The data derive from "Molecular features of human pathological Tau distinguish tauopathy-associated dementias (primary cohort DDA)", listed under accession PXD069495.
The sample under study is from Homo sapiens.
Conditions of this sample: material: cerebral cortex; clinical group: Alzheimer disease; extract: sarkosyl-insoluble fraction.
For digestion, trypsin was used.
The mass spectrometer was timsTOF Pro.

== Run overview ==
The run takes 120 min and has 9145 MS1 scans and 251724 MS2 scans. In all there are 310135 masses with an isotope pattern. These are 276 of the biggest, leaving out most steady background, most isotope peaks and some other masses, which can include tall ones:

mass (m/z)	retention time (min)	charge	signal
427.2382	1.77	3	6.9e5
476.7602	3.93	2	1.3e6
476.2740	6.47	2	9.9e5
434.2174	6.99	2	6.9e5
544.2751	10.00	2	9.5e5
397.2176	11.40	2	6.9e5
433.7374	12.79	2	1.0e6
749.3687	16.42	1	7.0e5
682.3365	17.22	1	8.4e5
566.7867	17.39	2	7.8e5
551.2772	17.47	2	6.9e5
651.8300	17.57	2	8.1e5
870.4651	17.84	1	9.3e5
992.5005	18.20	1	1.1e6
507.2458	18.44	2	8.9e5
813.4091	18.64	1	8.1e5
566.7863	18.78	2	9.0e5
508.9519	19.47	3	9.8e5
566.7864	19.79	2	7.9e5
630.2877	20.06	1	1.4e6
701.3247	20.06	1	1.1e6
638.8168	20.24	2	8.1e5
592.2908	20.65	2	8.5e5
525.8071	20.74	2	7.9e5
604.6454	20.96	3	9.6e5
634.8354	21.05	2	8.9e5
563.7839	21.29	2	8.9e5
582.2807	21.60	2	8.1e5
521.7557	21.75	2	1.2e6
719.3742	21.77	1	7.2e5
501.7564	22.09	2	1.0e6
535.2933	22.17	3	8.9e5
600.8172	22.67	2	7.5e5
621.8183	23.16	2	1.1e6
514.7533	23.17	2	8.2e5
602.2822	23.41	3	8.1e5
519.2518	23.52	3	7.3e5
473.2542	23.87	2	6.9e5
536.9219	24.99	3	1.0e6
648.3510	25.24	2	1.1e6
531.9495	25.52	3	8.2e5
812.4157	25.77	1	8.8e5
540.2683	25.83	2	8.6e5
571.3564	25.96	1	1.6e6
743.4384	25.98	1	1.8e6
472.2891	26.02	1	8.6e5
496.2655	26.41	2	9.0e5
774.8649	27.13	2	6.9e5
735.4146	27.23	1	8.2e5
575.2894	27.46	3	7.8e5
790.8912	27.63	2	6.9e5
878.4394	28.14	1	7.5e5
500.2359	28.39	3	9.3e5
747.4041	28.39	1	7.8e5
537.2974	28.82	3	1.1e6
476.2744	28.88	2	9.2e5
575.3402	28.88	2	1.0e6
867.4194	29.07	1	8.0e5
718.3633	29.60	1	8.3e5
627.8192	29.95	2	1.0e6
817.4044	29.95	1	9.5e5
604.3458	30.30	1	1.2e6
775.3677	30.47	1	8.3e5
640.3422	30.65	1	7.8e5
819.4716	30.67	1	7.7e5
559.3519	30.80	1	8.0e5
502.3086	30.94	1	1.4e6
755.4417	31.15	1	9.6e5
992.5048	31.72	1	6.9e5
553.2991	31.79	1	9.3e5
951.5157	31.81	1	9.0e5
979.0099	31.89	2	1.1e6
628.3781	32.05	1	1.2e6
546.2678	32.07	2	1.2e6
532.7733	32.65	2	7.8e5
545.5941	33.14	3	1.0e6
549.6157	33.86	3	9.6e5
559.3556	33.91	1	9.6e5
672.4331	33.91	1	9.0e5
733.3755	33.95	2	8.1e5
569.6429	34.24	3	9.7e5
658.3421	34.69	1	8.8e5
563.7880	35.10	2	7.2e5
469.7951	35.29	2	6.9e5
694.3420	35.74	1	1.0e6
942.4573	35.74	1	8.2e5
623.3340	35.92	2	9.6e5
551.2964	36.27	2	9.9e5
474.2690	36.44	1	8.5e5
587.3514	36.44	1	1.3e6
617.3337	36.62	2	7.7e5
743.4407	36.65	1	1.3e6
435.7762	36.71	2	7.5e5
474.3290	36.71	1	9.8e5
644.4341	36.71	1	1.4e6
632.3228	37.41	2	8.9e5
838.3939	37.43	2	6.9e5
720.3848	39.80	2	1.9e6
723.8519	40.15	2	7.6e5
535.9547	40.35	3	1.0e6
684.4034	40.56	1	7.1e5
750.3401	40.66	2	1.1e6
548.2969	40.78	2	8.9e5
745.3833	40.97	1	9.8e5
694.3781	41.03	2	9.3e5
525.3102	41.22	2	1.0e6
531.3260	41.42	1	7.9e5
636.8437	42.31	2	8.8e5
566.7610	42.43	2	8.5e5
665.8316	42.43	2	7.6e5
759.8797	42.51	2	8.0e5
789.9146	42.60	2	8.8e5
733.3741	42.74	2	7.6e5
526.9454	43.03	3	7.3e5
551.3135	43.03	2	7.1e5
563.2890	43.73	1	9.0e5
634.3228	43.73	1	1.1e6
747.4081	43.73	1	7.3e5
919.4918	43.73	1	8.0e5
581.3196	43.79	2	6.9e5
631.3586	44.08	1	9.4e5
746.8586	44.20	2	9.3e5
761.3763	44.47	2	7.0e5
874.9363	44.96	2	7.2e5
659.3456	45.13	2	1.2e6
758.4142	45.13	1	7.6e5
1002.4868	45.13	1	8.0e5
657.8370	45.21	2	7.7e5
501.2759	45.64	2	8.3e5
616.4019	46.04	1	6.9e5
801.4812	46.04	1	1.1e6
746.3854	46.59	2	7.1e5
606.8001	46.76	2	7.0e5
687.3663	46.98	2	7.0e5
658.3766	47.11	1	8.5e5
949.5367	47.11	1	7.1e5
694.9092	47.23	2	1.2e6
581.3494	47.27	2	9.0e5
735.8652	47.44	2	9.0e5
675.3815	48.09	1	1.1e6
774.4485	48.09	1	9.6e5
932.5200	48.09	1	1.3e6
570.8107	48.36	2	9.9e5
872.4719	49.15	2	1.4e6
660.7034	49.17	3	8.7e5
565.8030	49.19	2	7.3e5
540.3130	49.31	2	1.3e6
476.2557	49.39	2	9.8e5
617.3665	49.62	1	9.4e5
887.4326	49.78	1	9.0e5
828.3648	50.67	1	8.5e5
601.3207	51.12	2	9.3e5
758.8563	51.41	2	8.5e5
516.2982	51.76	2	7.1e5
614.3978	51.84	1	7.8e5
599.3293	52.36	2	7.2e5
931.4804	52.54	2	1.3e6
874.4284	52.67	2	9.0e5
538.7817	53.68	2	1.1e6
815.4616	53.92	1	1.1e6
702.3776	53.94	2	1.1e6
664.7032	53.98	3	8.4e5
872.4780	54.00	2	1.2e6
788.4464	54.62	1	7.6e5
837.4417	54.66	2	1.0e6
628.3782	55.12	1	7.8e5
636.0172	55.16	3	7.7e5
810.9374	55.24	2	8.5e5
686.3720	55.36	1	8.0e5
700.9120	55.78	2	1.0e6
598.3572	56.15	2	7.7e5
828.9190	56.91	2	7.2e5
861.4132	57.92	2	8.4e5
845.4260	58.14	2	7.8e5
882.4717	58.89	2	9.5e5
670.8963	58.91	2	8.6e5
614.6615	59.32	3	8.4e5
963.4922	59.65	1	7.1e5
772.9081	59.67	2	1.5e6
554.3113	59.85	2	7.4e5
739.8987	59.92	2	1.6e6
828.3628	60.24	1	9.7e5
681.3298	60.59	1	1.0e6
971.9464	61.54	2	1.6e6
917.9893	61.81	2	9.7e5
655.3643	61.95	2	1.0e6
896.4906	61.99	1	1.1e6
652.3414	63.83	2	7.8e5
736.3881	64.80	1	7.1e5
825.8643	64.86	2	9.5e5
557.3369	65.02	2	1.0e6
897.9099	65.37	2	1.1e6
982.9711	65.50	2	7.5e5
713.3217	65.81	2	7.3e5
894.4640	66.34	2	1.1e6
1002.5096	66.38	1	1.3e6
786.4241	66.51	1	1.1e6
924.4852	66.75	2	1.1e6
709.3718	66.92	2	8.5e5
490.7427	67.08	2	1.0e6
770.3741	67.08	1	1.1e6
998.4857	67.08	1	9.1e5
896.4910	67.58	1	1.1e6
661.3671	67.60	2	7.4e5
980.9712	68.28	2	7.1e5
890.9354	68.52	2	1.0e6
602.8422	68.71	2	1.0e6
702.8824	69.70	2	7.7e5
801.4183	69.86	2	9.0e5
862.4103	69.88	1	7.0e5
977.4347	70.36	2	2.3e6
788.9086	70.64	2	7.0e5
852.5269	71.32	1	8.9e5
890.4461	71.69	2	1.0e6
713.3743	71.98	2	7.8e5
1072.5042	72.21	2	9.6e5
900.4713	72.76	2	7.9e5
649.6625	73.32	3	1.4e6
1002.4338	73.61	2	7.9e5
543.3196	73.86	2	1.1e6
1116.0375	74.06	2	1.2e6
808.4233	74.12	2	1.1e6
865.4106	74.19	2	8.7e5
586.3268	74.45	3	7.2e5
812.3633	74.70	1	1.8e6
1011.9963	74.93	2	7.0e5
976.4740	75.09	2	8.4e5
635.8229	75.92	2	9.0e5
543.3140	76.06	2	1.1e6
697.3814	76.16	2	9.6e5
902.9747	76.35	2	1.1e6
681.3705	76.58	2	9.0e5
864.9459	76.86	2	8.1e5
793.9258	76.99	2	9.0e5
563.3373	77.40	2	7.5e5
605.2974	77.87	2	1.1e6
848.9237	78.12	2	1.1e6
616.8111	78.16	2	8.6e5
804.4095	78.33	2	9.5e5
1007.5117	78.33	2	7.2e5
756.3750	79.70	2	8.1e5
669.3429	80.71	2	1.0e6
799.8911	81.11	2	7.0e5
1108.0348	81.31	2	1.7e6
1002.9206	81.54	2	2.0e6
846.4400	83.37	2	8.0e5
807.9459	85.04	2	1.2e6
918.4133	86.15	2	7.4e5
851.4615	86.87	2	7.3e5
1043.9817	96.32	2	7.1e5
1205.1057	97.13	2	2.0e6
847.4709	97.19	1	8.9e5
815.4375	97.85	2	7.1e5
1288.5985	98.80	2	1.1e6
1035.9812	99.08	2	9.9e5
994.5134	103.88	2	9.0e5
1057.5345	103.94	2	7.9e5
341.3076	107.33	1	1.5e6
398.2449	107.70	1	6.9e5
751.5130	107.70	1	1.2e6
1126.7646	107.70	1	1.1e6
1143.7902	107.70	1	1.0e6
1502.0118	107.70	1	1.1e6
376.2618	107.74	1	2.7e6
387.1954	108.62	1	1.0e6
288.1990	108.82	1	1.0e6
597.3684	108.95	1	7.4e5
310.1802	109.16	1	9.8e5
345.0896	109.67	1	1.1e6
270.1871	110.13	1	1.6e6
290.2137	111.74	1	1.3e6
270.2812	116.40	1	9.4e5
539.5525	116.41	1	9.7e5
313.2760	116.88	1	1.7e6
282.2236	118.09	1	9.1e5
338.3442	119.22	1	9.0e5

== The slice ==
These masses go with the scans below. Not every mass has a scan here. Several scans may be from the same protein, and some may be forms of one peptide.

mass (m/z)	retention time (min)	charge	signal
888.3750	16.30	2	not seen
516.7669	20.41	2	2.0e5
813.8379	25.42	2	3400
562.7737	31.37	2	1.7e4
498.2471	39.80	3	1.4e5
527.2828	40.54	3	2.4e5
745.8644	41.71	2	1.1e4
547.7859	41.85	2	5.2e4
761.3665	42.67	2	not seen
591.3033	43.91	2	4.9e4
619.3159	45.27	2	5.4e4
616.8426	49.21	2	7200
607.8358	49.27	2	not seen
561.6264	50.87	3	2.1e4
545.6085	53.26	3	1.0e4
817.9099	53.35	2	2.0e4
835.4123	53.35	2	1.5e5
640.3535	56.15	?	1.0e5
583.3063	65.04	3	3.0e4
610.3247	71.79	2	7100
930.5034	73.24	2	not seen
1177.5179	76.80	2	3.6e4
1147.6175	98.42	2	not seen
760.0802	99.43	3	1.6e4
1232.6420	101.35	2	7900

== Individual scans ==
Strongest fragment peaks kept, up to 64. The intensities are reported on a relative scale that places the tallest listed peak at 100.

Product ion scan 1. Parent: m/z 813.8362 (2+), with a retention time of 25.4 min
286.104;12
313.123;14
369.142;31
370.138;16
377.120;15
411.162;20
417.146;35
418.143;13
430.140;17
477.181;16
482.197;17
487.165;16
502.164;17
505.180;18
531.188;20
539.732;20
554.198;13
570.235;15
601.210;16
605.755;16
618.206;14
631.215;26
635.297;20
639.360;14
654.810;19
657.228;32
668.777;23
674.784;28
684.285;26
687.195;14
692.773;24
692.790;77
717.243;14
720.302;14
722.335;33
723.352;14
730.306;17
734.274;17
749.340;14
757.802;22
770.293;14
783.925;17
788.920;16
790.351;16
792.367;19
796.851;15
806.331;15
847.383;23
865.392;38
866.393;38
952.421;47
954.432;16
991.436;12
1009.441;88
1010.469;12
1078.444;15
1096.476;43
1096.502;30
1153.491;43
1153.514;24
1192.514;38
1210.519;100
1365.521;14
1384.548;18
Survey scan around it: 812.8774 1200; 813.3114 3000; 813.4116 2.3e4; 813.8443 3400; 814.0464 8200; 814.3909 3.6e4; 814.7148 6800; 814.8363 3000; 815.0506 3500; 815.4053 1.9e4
Ranked matches:
- [Formyl]-AEC[Propionamide]GASGSGSSGDSLDK (outside chance)
From: 4'-phosphopantetheine phosphatase (PANK4, Q9NVE7), if the peptide is right
Ion assignments: b5 (531.19), y12-H2O++ (539.73), b7-H2O (657.23), y8-H2O (790.35), y9-H2O (847.38), y9 (865.39), y9 isotope (866.39), y10 (952.42), y11-H2O (991.44), y11 (1009.44), y12 (1096.48), b15 (1365.52)

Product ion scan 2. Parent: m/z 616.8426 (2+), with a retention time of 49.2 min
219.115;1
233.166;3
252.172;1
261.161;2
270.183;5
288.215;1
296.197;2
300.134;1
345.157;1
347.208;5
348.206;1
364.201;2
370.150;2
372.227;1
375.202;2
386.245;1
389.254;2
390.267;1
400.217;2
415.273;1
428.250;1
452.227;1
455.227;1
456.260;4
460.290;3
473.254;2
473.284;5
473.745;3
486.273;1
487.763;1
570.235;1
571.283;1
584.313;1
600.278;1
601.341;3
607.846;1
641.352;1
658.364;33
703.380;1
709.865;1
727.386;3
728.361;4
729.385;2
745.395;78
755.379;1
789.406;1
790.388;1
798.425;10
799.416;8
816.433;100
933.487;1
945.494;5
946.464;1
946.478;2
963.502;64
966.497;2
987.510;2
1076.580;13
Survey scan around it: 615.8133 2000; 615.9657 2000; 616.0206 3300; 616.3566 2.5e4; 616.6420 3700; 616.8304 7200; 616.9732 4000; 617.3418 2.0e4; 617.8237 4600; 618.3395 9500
Ranked matches:
- GVLFASGQNLAR (secure)
From: Cytosol aminopeptidase (LAP3, P28838)
Ion assignments: FA internal (219.12), LF-CO internal (233.17), b3-H2O (252.17), LF internal (261.16), b3 (270.18), y4-NH3 (456.26), y9-H2O++ (473.25), y4 (473.28), y9-NH3++ (473.75), y5-NH3 (584.31), y5 (601.34), y6 (658.36), y7-H2O (727.39), y7 (745.40), y8-H2O (798.43), y8 (816.43), y9-H2O (945.49), y9-NH3 (946.48), y9 (963.50), y10 (1076.58)

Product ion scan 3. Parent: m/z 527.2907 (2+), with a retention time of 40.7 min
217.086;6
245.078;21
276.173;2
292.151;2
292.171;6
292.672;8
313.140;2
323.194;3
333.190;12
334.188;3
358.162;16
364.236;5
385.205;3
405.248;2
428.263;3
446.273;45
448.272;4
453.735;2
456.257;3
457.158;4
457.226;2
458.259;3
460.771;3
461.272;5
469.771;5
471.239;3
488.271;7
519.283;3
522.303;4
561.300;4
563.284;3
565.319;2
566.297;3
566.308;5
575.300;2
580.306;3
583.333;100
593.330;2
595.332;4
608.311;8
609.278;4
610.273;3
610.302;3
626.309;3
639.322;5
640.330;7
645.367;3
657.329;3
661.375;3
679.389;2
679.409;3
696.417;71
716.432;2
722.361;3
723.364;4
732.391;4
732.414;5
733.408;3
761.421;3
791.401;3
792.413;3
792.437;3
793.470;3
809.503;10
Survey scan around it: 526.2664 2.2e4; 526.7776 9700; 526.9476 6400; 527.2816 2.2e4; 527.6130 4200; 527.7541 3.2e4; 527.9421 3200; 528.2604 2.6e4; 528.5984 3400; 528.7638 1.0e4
Ranked matches:
- DELLHLASR (secure)
From: 4'-phosphopantetheine phosphatase (PANK4, Q9NVE7)
Ion assignments: a2 (217.09), b2 (245.08), y5++ (292.17), y3 (333.19), b3 (358.16), LLH internal (364.24), y7++ (405.25), y4-H2O (428.26), y4 (446.27), y8-H2O++ (460.77), y8++ (469.77), b4 (471.24), y5-H2O (565.32), y5-NH3 (566.31), y5 (583.33), b5 (608.31), y6-NH3 (679.39), y6 (696.42), y7 (809.50)

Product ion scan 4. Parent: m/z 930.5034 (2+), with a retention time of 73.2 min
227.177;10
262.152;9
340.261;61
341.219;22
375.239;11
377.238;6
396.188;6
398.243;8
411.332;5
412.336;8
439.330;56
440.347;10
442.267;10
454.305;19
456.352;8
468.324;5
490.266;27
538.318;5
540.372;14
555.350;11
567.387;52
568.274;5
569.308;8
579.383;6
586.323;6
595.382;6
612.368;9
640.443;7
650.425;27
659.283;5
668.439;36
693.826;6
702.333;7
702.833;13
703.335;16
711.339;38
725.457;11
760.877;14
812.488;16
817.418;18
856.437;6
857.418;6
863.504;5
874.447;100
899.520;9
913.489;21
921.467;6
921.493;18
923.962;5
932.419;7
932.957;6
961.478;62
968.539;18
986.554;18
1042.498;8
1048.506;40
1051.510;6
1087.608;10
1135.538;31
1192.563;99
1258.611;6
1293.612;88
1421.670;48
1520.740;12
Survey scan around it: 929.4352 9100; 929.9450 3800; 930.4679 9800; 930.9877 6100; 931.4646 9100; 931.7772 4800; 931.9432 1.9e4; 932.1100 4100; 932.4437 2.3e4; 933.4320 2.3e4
Ranked matches:
- LLLVQTGSSSPC[Propionamide]LDLSR (secure)
From: 4'-phosphopantetheine phosphatase (PANK4, Q9NVE7)
Ion assignments: b2 (227.18), y2 (262.15), b3 (340.26), LVQ internal (341.22), y3 (375.24), a4 (411.33), b4 (439.33), LVQT internal (442.27), LLVQ internal (454.31), y4 (490.27), b5 (567.39), y10++ (568.27), y5-NH3 (586.32), a6 (640.44), b6-H2O (650.43), b6 (668.44), y13-H2O++ (702.33), y13-NH3++ (702.83), y13-NH3++ isotope (703.34), y13++ (711.34), b7 (725.46), y14++ (760.88), b8 (812.49), y15++ (817.42), y7-H2O (856.44), y7-NH3 (857.42), y7 (874.45), b9 (899.52), parent-H2O++ (921.49), y8 (961.48), b10-H2O (968.54), b10 (986.55), y9 (1048.51), y10 (1135.54), y11 (1192.56), y12 (1293.61), y13 (1421.67), y14 (1520.74)

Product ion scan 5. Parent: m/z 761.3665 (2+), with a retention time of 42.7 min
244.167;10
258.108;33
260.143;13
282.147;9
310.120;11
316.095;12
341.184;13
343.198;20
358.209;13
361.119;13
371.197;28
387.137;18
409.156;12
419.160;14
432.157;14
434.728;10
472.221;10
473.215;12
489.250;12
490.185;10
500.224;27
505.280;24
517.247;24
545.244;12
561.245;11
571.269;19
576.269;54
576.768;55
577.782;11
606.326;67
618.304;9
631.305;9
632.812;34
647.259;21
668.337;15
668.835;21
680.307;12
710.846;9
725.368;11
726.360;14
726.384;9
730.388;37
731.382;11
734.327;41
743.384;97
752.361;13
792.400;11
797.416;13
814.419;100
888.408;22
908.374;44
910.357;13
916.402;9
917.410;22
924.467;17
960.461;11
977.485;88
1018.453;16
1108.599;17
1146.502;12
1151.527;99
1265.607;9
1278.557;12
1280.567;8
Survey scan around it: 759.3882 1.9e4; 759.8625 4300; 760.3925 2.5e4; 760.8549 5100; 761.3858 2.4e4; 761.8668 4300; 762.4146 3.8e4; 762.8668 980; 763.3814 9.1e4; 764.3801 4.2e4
Ranked matches:
- ADALC[Propionamide]YAHTFNPK (secure)
From: Cytosol aminopeptidase (LAP3, P28838)
Ion assignments: y2 (244.17), b3 (258.11), y3-NH3 (341.18), a4 (343.20), y3 (358.21), b4 (371.20), C[Propionamide]YA internal (409.16), YAHT internal (473.22), y8++ (489.25), b9-H2O++ (500.22), y4 (505.28), a5 (517.25), b5 (545.24), y9++ (576.27), y9++ isotope (576.77), y5 (606.33), y10++ (632.81), y11++ (668.34), y11++ isotope (668.84), y6-H2O (725.37), y6-NH3 (726.36), y6 (743.38), parent-H2O++ (752.36), y7 (814.42), a8 (888.41), b8 (916.40), y8-NH3 (960.46), y8 (977.49), b10-H2O (1146.50), y9 (1151.53), b11 (1278.56)

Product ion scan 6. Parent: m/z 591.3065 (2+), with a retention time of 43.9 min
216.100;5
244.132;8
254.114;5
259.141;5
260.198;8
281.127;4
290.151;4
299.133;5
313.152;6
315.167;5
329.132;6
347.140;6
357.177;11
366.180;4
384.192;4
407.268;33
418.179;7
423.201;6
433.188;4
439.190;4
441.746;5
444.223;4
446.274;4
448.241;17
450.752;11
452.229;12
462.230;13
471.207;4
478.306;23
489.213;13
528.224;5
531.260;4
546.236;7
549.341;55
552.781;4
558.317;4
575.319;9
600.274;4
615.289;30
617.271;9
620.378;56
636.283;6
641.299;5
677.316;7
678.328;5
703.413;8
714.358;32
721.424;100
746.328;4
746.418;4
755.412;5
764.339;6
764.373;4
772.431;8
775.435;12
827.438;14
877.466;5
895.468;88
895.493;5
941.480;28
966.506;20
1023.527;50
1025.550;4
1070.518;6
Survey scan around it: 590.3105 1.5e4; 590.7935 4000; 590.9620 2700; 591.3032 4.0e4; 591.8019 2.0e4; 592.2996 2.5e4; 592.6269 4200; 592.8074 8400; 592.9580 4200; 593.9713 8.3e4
Ranked matches:
- SAGAC[Propionamide]TAAAFLK (secure)
From: Cytosol aminopeptidase (LAP3, P28838)
Ion assignments: b3 (216.10), y2 (260.20), AAF internal (290.15), TAAA internal (315.17), AC[Propionamide]T internal (347.14), y3 (407.27), AC[Propionamide]TA internal (418.18), y8++ (448.24), y4 (478.31), y5 (549.34), y6 (620.38), y7-H2O (703.41), y7 (721.42), y8-H2O (877.47), y8 (895.47), y9 (966.51), y10 (1023.53)

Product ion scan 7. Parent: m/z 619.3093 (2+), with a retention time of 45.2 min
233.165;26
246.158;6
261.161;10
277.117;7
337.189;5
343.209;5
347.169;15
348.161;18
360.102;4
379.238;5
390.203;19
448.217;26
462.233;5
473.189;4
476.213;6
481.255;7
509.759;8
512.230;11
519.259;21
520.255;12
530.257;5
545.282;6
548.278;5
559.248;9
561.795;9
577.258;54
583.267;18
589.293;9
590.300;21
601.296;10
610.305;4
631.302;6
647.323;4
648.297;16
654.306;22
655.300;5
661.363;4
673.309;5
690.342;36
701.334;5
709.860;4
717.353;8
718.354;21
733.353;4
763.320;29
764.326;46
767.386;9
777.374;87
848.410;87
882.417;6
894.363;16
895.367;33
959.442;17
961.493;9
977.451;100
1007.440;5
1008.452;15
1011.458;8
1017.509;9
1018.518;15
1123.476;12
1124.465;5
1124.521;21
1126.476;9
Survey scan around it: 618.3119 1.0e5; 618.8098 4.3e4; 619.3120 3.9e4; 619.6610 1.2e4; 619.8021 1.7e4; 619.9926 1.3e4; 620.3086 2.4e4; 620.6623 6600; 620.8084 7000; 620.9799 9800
Ranked matches:
- LFEASIETGDR (secure)
From: Cytosol aminopeptidase (LAP3, P28838)
Ion assignments: a2 (233.17), b2 (261.16), FE internal (277.12), y3 (347.17), b3 (390.20), y4 (448.22), b5-H2O (530.26), b5 (548.28), y5-H2O (559.25), y5 (577.26), parent-H2O++ (610.31), b6 (661.36), y6-NH3 (673.31), y6 (690.34), y7 (777.37), y8 (848.41), y9-H2O (959.44), y9 (977.45), y10 (1124.52)
Probably mixed in: LDEDLAAYC[Propionamide]R/2 at m/z 620.29, with b4 (473.19), y3 (512.23), y4 (583.27), y5 (654.31), y6 (767.39), y7 (882.42), y8 (1011.46)

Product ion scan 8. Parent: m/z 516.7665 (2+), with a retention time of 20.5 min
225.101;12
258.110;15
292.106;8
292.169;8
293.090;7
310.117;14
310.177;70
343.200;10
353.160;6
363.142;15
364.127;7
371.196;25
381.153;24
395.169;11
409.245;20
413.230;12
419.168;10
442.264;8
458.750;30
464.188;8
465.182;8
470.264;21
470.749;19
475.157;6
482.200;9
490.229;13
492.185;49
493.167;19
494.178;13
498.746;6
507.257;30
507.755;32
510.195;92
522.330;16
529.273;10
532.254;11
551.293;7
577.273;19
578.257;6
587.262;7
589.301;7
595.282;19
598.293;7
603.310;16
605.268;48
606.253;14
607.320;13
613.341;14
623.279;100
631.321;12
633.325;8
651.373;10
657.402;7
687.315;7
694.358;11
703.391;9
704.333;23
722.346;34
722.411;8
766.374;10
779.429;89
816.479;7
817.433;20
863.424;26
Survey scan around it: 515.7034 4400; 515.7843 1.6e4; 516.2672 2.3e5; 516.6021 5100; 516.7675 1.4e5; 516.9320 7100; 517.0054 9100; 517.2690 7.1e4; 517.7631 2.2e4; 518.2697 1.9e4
Ranked matches: unidentified

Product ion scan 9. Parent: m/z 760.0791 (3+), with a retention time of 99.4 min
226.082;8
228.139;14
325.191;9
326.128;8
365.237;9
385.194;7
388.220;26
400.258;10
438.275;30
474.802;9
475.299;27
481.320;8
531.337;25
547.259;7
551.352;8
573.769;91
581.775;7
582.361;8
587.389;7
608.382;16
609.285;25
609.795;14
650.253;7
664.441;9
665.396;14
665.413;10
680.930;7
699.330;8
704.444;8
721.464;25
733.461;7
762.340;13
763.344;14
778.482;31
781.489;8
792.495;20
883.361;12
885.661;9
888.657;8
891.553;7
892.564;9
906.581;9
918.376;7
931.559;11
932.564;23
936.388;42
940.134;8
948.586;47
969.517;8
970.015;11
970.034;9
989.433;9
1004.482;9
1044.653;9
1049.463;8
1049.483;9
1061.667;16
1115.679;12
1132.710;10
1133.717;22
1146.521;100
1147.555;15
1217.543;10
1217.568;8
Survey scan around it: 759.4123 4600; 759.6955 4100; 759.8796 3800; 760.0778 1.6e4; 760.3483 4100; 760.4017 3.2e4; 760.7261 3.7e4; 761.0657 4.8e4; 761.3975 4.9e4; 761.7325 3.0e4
Ranked matches:
- LNLPINIIGLAPLC[Propionamide]ENMPSGK (secure)
From: Cytosol aminopeptidase (LAP3, P28838)
Ion assignments: b2 (228.14), y4 (388.22), b4 (438.28), b5 (551.35), y10++ (573.77), y11++ (609.29), b6 (665.40), y7 (762.34), b7 (778.48), b8 (891.55), y8-H2O (918.38), b9-NH3 (931.56), y8 (936.39), b9 (948.59), y18++ (969.52), y18++ isotope (970.02), b10-NH3 (1044.65), y9 (1049.48), b10 (1061.67), b11-NH3 (1115.68), b11 (1132.71), y10 (1146.52), y11 (1217.57)

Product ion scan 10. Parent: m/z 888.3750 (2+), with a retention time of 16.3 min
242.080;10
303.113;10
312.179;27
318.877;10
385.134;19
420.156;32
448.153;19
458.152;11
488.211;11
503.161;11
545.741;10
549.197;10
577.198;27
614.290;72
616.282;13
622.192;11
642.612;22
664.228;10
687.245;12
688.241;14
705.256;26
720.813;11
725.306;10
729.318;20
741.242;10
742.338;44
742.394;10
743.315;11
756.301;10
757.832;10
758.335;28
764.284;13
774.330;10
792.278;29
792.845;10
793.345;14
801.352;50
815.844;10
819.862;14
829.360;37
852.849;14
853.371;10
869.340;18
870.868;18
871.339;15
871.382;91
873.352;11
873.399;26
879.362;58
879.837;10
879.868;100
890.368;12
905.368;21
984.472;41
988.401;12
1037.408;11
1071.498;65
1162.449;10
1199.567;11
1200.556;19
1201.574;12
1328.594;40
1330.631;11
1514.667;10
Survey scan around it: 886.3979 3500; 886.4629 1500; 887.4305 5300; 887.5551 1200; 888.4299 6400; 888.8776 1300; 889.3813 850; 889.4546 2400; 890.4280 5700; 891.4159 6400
Ranked matches:
- C[Propionamide]SGEEQSLEQC[Propionamide]QHR (secure)
From: CD5 antigen-like (CD5L, O43866)
Ion assignments: QC[Propionamide] internal (303.11), y2 (312.18), a4 (420.16), b4 (448.15), a5 (549.20), b5 (577.20), y4 (614.29), b6-H2O (687.25), b6 (705.26), y11-NH3++ (720.81), y5-NH3 (725.31), y11++ (729.32), y5 (742.34), y12++ (757.83), a7 (764.28), b7 (792.28), y13-NH3++ (792.85), y13-NH3++ isotope (793.35), y13++ (801.35), y6-H2O (853.37), y6 (871.38), parent-H2O++ (879.36), parent-NH3++ (879.87), b8 (905.37), y7 (984.47), y8 (1071.50), b10 (1162.45), y9 (1199.57), y10 (1328.59), y12 (1514.67)

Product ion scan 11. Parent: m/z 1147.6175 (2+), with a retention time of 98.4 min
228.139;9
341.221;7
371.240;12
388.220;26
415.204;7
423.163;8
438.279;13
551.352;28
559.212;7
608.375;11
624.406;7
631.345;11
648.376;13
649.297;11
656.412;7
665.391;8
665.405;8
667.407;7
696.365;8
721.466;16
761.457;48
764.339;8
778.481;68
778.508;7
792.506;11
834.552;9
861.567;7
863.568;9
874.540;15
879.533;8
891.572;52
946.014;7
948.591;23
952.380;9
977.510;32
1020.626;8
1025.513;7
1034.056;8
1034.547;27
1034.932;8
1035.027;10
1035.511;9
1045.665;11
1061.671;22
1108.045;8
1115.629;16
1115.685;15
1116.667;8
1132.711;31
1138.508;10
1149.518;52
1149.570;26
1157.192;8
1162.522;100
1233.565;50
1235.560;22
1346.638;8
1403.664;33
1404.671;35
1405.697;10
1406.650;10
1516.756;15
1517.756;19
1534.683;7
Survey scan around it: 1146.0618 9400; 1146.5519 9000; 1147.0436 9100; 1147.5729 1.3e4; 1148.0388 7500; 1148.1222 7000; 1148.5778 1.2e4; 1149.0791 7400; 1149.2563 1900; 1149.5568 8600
Relative to scan 9, this peptide measures about 16.00 Da heavier. Recurring here: that scan's b5, b6, b7, b8, b9, b10, b11 and y4. Shifted by that mass, divided by the ion's charge: that scan's y8 to 952.38, y10 to 1162.52, y11 to 1233.57, y18++ to 977.51.
Ranked matches:
- LNLPINIIGLAPLC[Propionamide]ENM[Oxidation]PSGK (secure)
From: Cytosol aminopeptidase (LAP3, P28838)
Ion assignments: b3 (341.22), y4 (388.22), b4 (438.28), b5 (551.35), PINIIG internal (608.38), b6-NH3 (648.38), y6 (649.30), b6 (665.41), b7-NH3 (761.46), b7 (778.48), a8 (863.57), b8-NH3 (874.54), b8 (891.57), b9 (948.59), y8 (952.38), y18++ (977.51), y19++ (1034.06), b10 (1061.67), b11-NH3 (1115.69), b11 (1132.71), y10 (1162.52), y11 (1233.57), y12 (1346.64), y13 (1403.66), y13 isotope (1404.67), y14 (1516.76), y14 isotope (1517.76)

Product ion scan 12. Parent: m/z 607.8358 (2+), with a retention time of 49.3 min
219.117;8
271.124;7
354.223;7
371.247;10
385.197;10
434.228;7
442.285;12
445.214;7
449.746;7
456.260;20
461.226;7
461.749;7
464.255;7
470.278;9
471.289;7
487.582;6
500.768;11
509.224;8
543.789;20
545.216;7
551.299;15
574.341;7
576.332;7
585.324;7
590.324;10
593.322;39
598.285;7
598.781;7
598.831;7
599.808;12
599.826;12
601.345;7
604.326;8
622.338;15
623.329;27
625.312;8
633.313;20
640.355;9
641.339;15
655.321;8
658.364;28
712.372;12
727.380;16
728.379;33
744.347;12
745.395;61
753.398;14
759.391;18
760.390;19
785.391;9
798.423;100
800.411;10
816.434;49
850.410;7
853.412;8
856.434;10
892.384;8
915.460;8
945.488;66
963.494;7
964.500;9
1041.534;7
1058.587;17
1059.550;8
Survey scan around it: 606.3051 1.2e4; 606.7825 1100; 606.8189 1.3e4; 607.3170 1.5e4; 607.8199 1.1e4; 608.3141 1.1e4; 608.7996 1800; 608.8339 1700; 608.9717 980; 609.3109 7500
Ranked matches: none found

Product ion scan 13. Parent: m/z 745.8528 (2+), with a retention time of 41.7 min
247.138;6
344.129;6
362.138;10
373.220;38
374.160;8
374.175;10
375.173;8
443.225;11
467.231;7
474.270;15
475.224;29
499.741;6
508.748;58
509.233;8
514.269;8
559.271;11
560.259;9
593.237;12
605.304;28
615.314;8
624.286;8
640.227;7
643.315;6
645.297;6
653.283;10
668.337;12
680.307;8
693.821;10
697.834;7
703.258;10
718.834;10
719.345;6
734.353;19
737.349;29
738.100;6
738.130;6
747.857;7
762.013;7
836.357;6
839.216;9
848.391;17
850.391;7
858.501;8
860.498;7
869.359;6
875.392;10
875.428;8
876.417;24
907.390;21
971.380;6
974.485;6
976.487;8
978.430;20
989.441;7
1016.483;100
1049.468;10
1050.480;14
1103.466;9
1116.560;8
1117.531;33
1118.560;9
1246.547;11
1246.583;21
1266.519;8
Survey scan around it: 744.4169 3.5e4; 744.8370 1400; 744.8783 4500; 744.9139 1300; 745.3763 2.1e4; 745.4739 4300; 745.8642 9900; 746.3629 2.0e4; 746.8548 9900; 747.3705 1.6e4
Ranked matches:
- LMETPANEMTPTR (secure)
From: Cytosol aminopeptidase (LAP3, P28838)
Ion assignments: MET-H2O internal (344.13), MET internal (362.14), y3 (373.22), b3 (374.18), y4 (474.27), b4 (475.22), y9-H2O++ (499.74), y9++ (508.75), y10++ (559.27), y5 (605.30), a6 (615.31), b6 (643.32), y12-H2O++ (680.31), y6 (734.35), parent-NH3++ (737.35), y7 (848.39), y9 (1016.48), y10 (1117.53), y11 (1246.58)

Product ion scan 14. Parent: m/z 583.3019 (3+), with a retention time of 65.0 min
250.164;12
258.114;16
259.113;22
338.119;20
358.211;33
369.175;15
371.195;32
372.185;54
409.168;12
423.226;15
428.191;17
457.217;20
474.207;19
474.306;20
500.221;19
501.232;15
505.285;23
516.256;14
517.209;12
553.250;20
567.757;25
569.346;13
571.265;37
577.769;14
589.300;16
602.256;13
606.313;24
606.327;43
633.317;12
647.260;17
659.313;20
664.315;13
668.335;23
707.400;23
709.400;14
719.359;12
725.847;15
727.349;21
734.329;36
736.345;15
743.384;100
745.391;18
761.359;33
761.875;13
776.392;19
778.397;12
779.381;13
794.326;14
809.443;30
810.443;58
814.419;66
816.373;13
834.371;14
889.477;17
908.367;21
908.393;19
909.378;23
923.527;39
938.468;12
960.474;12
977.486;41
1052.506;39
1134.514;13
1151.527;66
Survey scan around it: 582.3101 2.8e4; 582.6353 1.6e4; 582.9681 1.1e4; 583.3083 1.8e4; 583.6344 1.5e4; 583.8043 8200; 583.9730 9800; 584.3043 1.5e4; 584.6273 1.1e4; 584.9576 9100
Against scan 5, this peptide measures about 226.17 Da heavier. The peaks in common include scan 5's y3, y4, y5, y6, y7, y8, y9 and y11++.
Ranked matches:
- ILADALC[Propionamide]YAHTFNPK (secure)
From: Cytosol aminopeptidase (LAP3, P28838)
Ion assignments: y3 (358.21), LADA internal (371.20), y4 (505.29), y9-NH3++ (567.76), y5-NH3 (589.30), y5 (606.33), y11-H2O++ (659.31), y11++ (668.34), y12++ (725.85), y6 (743.38), y13++ (761.36), y7 (814.42), y8-NH3 (960.47), y8 (977.49), y9-NH3 (1134.51), y9 (1151.53)

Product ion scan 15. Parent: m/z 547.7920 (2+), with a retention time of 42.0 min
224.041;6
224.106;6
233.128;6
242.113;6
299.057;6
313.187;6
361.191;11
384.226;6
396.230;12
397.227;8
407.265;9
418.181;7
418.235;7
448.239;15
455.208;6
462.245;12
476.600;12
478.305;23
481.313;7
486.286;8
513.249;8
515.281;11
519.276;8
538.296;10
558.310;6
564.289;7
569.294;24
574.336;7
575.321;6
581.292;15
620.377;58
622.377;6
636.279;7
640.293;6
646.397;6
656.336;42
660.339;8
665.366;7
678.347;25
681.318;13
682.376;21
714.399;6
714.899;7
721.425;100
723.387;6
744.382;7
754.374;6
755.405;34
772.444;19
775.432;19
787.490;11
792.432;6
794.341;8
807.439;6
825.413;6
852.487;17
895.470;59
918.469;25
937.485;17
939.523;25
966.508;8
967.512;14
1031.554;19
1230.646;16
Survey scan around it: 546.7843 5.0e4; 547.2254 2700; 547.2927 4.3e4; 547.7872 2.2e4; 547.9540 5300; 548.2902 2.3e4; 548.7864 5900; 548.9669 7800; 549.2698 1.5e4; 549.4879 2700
Compared with scan 6, the neutral mass is about 87.03 Da lighter. Shared peaks include scan 6's y3, y4, y6, y7, y8, y8++ and y9.
Ranked matches:
- AGAC[Propionamide]TAAAFLK (secure)
From: Cytosol aminopeptidase (LAP3, P28838)
Ion assignments: y3 (407.27), y8++ (448.24), y4 (478.31), y6 (620.38), y7 (721.43), y8 (895.47), y9 (966.51)

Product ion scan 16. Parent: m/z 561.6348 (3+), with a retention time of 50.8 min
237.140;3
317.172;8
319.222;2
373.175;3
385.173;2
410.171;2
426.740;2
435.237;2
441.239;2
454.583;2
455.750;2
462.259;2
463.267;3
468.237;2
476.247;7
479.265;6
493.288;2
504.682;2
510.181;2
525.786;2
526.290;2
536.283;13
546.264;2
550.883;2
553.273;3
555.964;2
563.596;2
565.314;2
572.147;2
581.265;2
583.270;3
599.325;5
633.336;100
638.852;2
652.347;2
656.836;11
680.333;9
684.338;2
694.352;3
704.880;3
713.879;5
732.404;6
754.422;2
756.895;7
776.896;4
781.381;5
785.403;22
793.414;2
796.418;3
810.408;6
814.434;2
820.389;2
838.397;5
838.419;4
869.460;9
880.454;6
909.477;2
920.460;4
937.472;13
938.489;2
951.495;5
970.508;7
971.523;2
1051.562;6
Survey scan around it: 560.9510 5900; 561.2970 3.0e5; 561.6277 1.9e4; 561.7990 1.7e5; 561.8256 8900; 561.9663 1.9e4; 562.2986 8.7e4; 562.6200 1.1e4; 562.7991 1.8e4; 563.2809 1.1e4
Ranked matches: none found

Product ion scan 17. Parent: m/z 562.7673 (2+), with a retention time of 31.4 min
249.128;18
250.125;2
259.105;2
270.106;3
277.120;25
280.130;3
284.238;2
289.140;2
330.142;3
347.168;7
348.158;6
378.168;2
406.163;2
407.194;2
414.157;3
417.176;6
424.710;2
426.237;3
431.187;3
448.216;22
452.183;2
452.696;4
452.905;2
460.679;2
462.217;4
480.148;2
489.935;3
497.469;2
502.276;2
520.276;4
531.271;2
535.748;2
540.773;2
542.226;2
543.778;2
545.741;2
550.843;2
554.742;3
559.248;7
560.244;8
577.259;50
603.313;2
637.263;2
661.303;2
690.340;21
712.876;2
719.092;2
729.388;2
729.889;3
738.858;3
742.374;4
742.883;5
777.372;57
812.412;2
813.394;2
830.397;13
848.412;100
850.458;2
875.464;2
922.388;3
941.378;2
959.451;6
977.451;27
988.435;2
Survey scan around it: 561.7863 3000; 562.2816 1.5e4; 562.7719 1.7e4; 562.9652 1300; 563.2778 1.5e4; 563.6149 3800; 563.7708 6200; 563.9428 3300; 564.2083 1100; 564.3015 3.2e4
Relative to scan 7, the neutral mass is about 113.08 Da lighter. The peaks in common include that scan's y3, y4, y5, y6, y7, y8 and y9. Shifted by that mass: scan 7's b3 to 277.12 (b2 here).
Ranked matches:
- FEASIETGDR (secure)
From: Cytosol aminopeptidase (LAP3, P28838)
Ion assignments: a2 (249.13), b2-H2O (259.11), b2 (277.12), y5-H2O++ (280.13), b3-H2O (330.14), y3 (347.17), b3 (348.16), b4-H2O (417.18), y8++ (424.71), y4-NH3 (431.19), y4 (448.22), y5-H2O (559.25), y5 (577.26), y6 (690.34), y7 (777.37), y8-H2O (830.40), y8 (848.41), y9-H2O (959.45), y9 (977.45)

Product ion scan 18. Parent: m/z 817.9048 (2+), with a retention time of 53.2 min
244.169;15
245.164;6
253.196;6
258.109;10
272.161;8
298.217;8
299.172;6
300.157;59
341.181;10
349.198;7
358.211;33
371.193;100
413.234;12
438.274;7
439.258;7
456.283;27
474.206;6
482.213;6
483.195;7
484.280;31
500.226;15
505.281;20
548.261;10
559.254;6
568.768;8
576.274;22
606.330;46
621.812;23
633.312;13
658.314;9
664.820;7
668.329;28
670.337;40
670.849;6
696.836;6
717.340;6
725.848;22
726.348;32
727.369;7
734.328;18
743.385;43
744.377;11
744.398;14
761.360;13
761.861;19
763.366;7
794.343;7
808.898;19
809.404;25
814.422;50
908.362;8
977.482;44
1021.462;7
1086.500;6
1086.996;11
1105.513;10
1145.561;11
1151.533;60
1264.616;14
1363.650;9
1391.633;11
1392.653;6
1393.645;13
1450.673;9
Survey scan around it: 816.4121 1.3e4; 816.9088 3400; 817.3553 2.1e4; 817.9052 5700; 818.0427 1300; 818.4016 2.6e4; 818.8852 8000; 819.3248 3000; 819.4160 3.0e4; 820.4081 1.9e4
Compared with scan 5, this peptide measures about 113.08 Da heavier. The peaks in common include that scan's y4, y5, y6, y7, y8, y9, y9++ and y11++. Shifted by that mass: scan 5's b3 to 371.19 (b4 here), b4 to 484.28 (b5 here), b5 to 658.31 (b6 here), b11 to 1391.63 (b12 here).
Ranked matches:
- LADALC[Propionamide]YAHTFNPK (secure)
From: Cytosol aminopeptidase (LAP3, P28838)
Ion assignments: y2 (244.17), ADA internal (258.11), a3 (272.16), b3 (300.16), y3-NH3 (341.18), y3 (358.21), b4 (371.19), a5 (456.28), DALC[Propionamide] internal (474.21), b5 (484.28), HTFN internal (500.23), y4 (505.28), y9++ (576.27), y5 (606.33), b6 (658.31), y11++ (668.33), y12-NH3++ (717.34), y12++ (725.85), y6-NH3 (726.35), y6 (743.39), y13++ (761.36), y13++ isotope (761.86), parent-H2O++ (808.90), parent-NH3++ (809.40), y7 (814.42), y8 (977.48), y9 (1151.53), y10 (1264.62), a12 (1363.65), b12 (1391.63), y12 (1450.67)

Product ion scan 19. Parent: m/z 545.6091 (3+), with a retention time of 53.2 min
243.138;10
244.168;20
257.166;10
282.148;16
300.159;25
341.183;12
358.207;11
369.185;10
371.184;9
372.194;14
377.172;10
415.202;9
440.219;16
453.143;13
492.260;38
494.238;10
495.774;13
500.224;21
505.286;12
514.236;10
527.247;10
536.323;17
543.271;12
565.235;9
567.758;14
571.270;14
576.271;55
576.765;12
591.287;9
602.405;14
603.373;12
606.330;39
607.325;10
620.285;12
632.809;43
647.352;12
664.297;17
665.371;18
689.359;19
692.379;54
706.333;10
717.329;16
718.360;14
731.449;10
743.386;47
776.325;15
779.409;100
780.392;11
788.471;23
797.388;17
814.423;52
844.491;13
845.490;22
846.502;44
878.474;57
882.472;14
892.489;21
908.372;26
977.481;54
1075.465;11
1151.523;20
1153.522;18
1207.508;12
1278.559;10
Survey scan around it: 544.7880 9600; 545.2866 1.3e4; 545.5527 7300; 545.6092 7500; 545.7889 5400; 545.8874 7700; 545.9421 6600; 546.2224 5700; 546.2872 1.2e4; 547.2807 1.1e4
Same neutral mass as scan 18, in a different charge state and at about the same time. The peaks in common include scan 18's y3, y4, y5, y6, y7, y8, y9 and y9++.
Ranked matches:
- LADALC[Propionamide]YAHTFNPK (secure)
From: Cytosol aminopeptidase (LAP3, P28838)
Ion assignments: y2 (244.17), b3-H2O (282.15), b3 (300.16), y3-NH3 (341.18), y3 (358.21), y6++ (372.19), HTFN internal (500.22), y4 (505.29), y9-NH3++ (567.76), y9++ (576.27), y5 (606.33), y10++ (632.81), y12-NH3++ (717.33), y6 (743.39), y7-NH3 (797.39), y7 (814.42), y8 (977.48), y9 (1151.52)

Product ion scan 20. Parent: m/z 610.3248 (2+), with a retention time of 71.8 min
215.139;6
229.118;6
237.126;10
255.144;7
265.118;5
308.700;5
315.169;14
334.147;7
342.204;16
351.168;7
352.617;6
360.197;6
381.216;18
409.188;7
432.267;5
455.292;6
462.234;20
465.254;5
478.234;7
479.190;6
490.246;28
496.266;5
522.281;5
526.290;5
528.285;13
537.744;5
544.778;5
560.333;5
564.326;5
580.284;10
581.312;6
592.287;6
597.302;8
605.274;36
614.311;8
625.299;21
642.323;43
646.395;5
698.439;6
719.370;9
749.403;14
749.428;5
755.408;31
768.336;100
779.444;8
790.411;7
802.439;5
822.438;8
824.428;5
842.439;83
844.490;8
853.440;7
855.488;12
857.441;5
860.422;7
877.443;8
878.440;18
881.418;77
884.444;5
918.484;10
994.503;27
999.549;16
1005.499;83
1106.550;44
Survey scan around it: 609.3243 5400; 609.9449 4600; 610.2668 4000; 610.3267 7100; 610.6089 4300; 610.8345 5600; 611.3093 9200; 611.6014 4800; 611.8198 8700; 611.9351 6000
Ranked matches:
- ITYSINFFSK (secure)
From: 4'-phosphopantetheine phosphatase (PANK4, Q9NVE7)
Ion assignments: b2 (215.14), y3 (381.22), NFF internal (409.19), SINF internal (462.23), y4 (528.29), y9-H2O++ (544.78), y5-NH3 (625.30), y5 (642.32), y6 (755.41), y7-H2O (824.43), y7 (842.44), y8 (1005.50), y9 (1106.55)

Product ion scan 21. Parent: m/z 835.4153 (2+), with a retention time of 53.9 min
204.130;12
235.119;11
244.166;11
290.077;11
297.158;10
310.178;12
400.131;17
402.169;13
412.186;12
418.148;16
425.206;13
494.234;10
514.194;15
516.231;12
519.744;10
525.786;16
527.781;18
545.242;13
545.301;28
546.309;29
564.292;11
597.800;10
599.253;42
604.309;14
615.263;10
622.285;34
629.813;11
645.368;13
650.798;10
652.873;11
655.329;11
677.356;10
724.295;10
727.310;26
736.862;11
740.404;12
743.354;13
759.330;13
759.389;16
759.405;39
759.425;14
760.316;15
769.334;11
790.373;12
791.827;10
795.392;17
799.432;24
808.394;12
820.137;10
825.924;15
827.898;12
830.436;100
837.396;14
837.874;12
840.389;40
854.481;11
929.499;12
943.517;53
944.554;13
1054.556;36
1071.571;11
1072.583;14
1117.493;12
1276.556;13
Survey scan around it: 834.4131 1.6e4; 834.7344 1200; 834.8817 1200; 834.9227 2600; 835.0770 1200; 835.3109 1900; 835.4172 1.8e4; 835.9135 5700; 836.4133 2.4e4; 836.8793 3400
Ranked matches:
- [Gln->pyro-Glu]-QVVDC[Propionamide]QLADVNNIGK (secure)
From: Cytosol aminopeptidase (LAP3, P28838)
Ion assignments: y2 (204.13), b3 (310.18), b4 (425.21), y10-NH3++ (527.78), y5 (545.30), b5 (599.25), b6 (727.31), y7 (759.41), y8 (830.44), b7 (840.39), y9 (943.52), y10-NH3 (1054.56), y10 (1071.57), y10 isotope (1072.58)

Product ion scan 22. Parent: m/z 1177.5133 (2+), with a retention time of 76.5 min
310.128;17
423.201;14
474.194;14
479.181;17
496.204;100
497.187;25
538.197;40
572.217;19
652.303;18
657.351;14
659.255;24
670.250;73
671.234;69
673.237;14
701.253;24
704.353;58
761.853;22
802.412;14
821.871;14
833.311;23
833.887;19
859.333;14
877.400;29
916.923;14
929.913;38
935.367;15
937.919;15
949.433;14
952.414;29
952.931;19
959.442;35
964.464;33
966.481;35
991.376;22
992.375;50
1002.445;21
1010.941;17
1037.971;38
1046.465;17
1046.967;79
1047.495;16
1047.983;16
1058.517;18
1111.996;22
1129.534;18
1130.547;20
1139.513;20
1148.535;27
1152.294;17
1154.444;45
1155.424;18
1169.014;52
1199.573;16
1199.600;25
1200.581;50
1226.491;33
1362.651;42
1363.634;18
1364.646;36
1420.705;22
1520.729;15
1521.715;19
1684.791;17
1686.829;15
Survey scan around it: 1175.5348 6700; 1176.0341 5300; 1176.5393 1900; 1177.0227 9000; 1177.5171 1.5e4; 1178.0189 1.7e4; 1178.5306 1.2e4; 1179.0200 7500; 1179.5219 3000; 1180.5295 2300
Ranked matches: unidentified

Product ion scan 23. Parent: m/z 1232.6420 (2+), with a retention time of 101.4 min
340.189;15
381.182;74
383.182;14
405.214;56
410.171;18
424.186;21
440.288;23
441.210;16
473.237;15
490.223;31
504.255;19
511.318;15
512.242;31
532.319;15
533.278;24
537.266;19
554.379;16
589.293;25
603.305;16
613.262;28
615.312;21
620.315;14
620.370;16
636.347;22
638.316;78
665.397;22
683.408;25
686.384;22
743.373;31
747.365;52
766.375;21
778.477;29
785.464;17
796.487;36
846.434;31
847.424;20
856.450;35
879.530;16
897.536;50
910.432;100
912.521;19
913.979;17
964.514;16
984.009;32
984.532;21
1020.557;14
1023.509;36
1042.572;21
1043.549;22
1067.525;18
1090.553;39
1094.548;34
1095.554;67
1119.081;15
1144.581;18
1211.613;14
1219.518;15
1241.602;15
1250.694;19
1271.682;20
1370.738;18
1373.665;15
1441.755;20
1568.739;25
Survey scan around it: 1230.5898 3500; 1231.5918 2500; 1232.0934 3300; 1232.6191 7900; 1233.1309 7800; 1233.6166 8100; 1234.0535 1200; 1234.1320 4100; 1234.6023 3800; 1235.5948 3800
Ranked matches:
- VILNAATLTGAMDVALGSGATGVFTN (secure)
From: Cytosol aminopeptidase (LAP3, P28838)
Ion assignments: y3 (381.18), TGVF internal (405.21), b4 (440.29), b5 (511.32), y5 (537.27), y6-H2O (620.32), y6 (638.32), b7-H2O (665.40), b7 (683.41), y8 (766.38), b8-H2O (778.48), b8 (796.49), b9-H2O (879.53), b9 (897.54), y10 (910.43), y11 (1023.51), y12 (1094.55), b13 (1271.68), b14 (1370.74), b15 (1441.76)

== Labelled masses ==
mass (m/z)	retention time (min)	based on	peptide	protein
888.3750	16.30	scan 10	C[Propionamide]SGEEQSLEQC[Propionamide]QHR	CD5L
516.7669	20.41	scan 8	unassigned	-
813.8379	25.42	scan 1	[Formyl]-AEC[Propionamide]GASGSGSSGDSLDK (only a guess)	PANK4, if the peptide is right
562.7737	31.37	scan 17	FEASIETGDR	LAP3
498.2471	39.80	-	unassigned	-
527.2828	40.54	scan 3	DELLHLASR	PANK4
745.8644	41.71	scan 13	LMETPANEMTPTR	LAP3
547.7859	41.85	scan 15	AGAC[Propionamide]TAAAFLK	LAP3
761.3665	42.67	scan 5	ADALC[Propionamide]YAHTFNPK	LAP3
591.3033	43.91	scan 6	SAGAC[Propionamide]TAAAFLK	LAP3
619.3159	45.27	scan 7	LFEASIETGDR	LAP3
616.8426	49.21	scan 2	GVLFASGQNLAR	LAP3
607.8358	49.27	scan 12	unassigned	-
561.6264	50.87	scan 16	unassigned	-
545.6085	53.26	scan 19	LADALC[Propionamide]YAHTFNPK	LAP3
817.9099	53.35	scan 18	LADALC[Propionamide]YAHTFNPK	LAP3
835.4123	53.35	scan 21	[Gln->pyro-Glu]-QVVDC[Propionamide]QLADVNNIGK	LAP3
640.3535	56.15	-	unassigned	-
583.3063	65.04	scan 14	ILADALC[Propionamide]YAHTFNPK	LAP3
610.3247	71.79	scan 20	ITYSINFFSK	PANK4
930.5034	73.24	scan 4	LLLVQTGSSSPC[Propionamide]LDLSR	PANK4
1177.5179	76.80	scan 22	unassigned	-
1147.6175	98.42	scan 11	LNLPINIIGLAPLC[Propionamide]ENM[Oxidation]PSGK	LAP3
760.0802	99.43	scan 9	LNLPINIIGLAPLC[Propionamide]ENMPSGK	LAP3
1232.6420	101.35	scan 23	VILNAATLTGAMDVALGSGATGVFTN	LAP3

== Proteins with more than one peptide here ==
- Scans 2, 5, 6, 7, 9, 11, 13, 14, 15, 17, 18, 19, 21 and 23: 12 peptides of Cytosol aminopeptidase (LAP3, P28838). These scans cover residues 189-200, 202-214, 322-342, 370-410, 418-428, 441-455 and 458-469 of its 519 residues.
- Scans 3, 4 and 20: 3 peptides of 4'-phosphopantetheine phosphatase (PANK4, Q9NVE7). These scans cover residues 236-244, 336-345 and 688-704 of its 773 residues. Scan 1 may belong here too.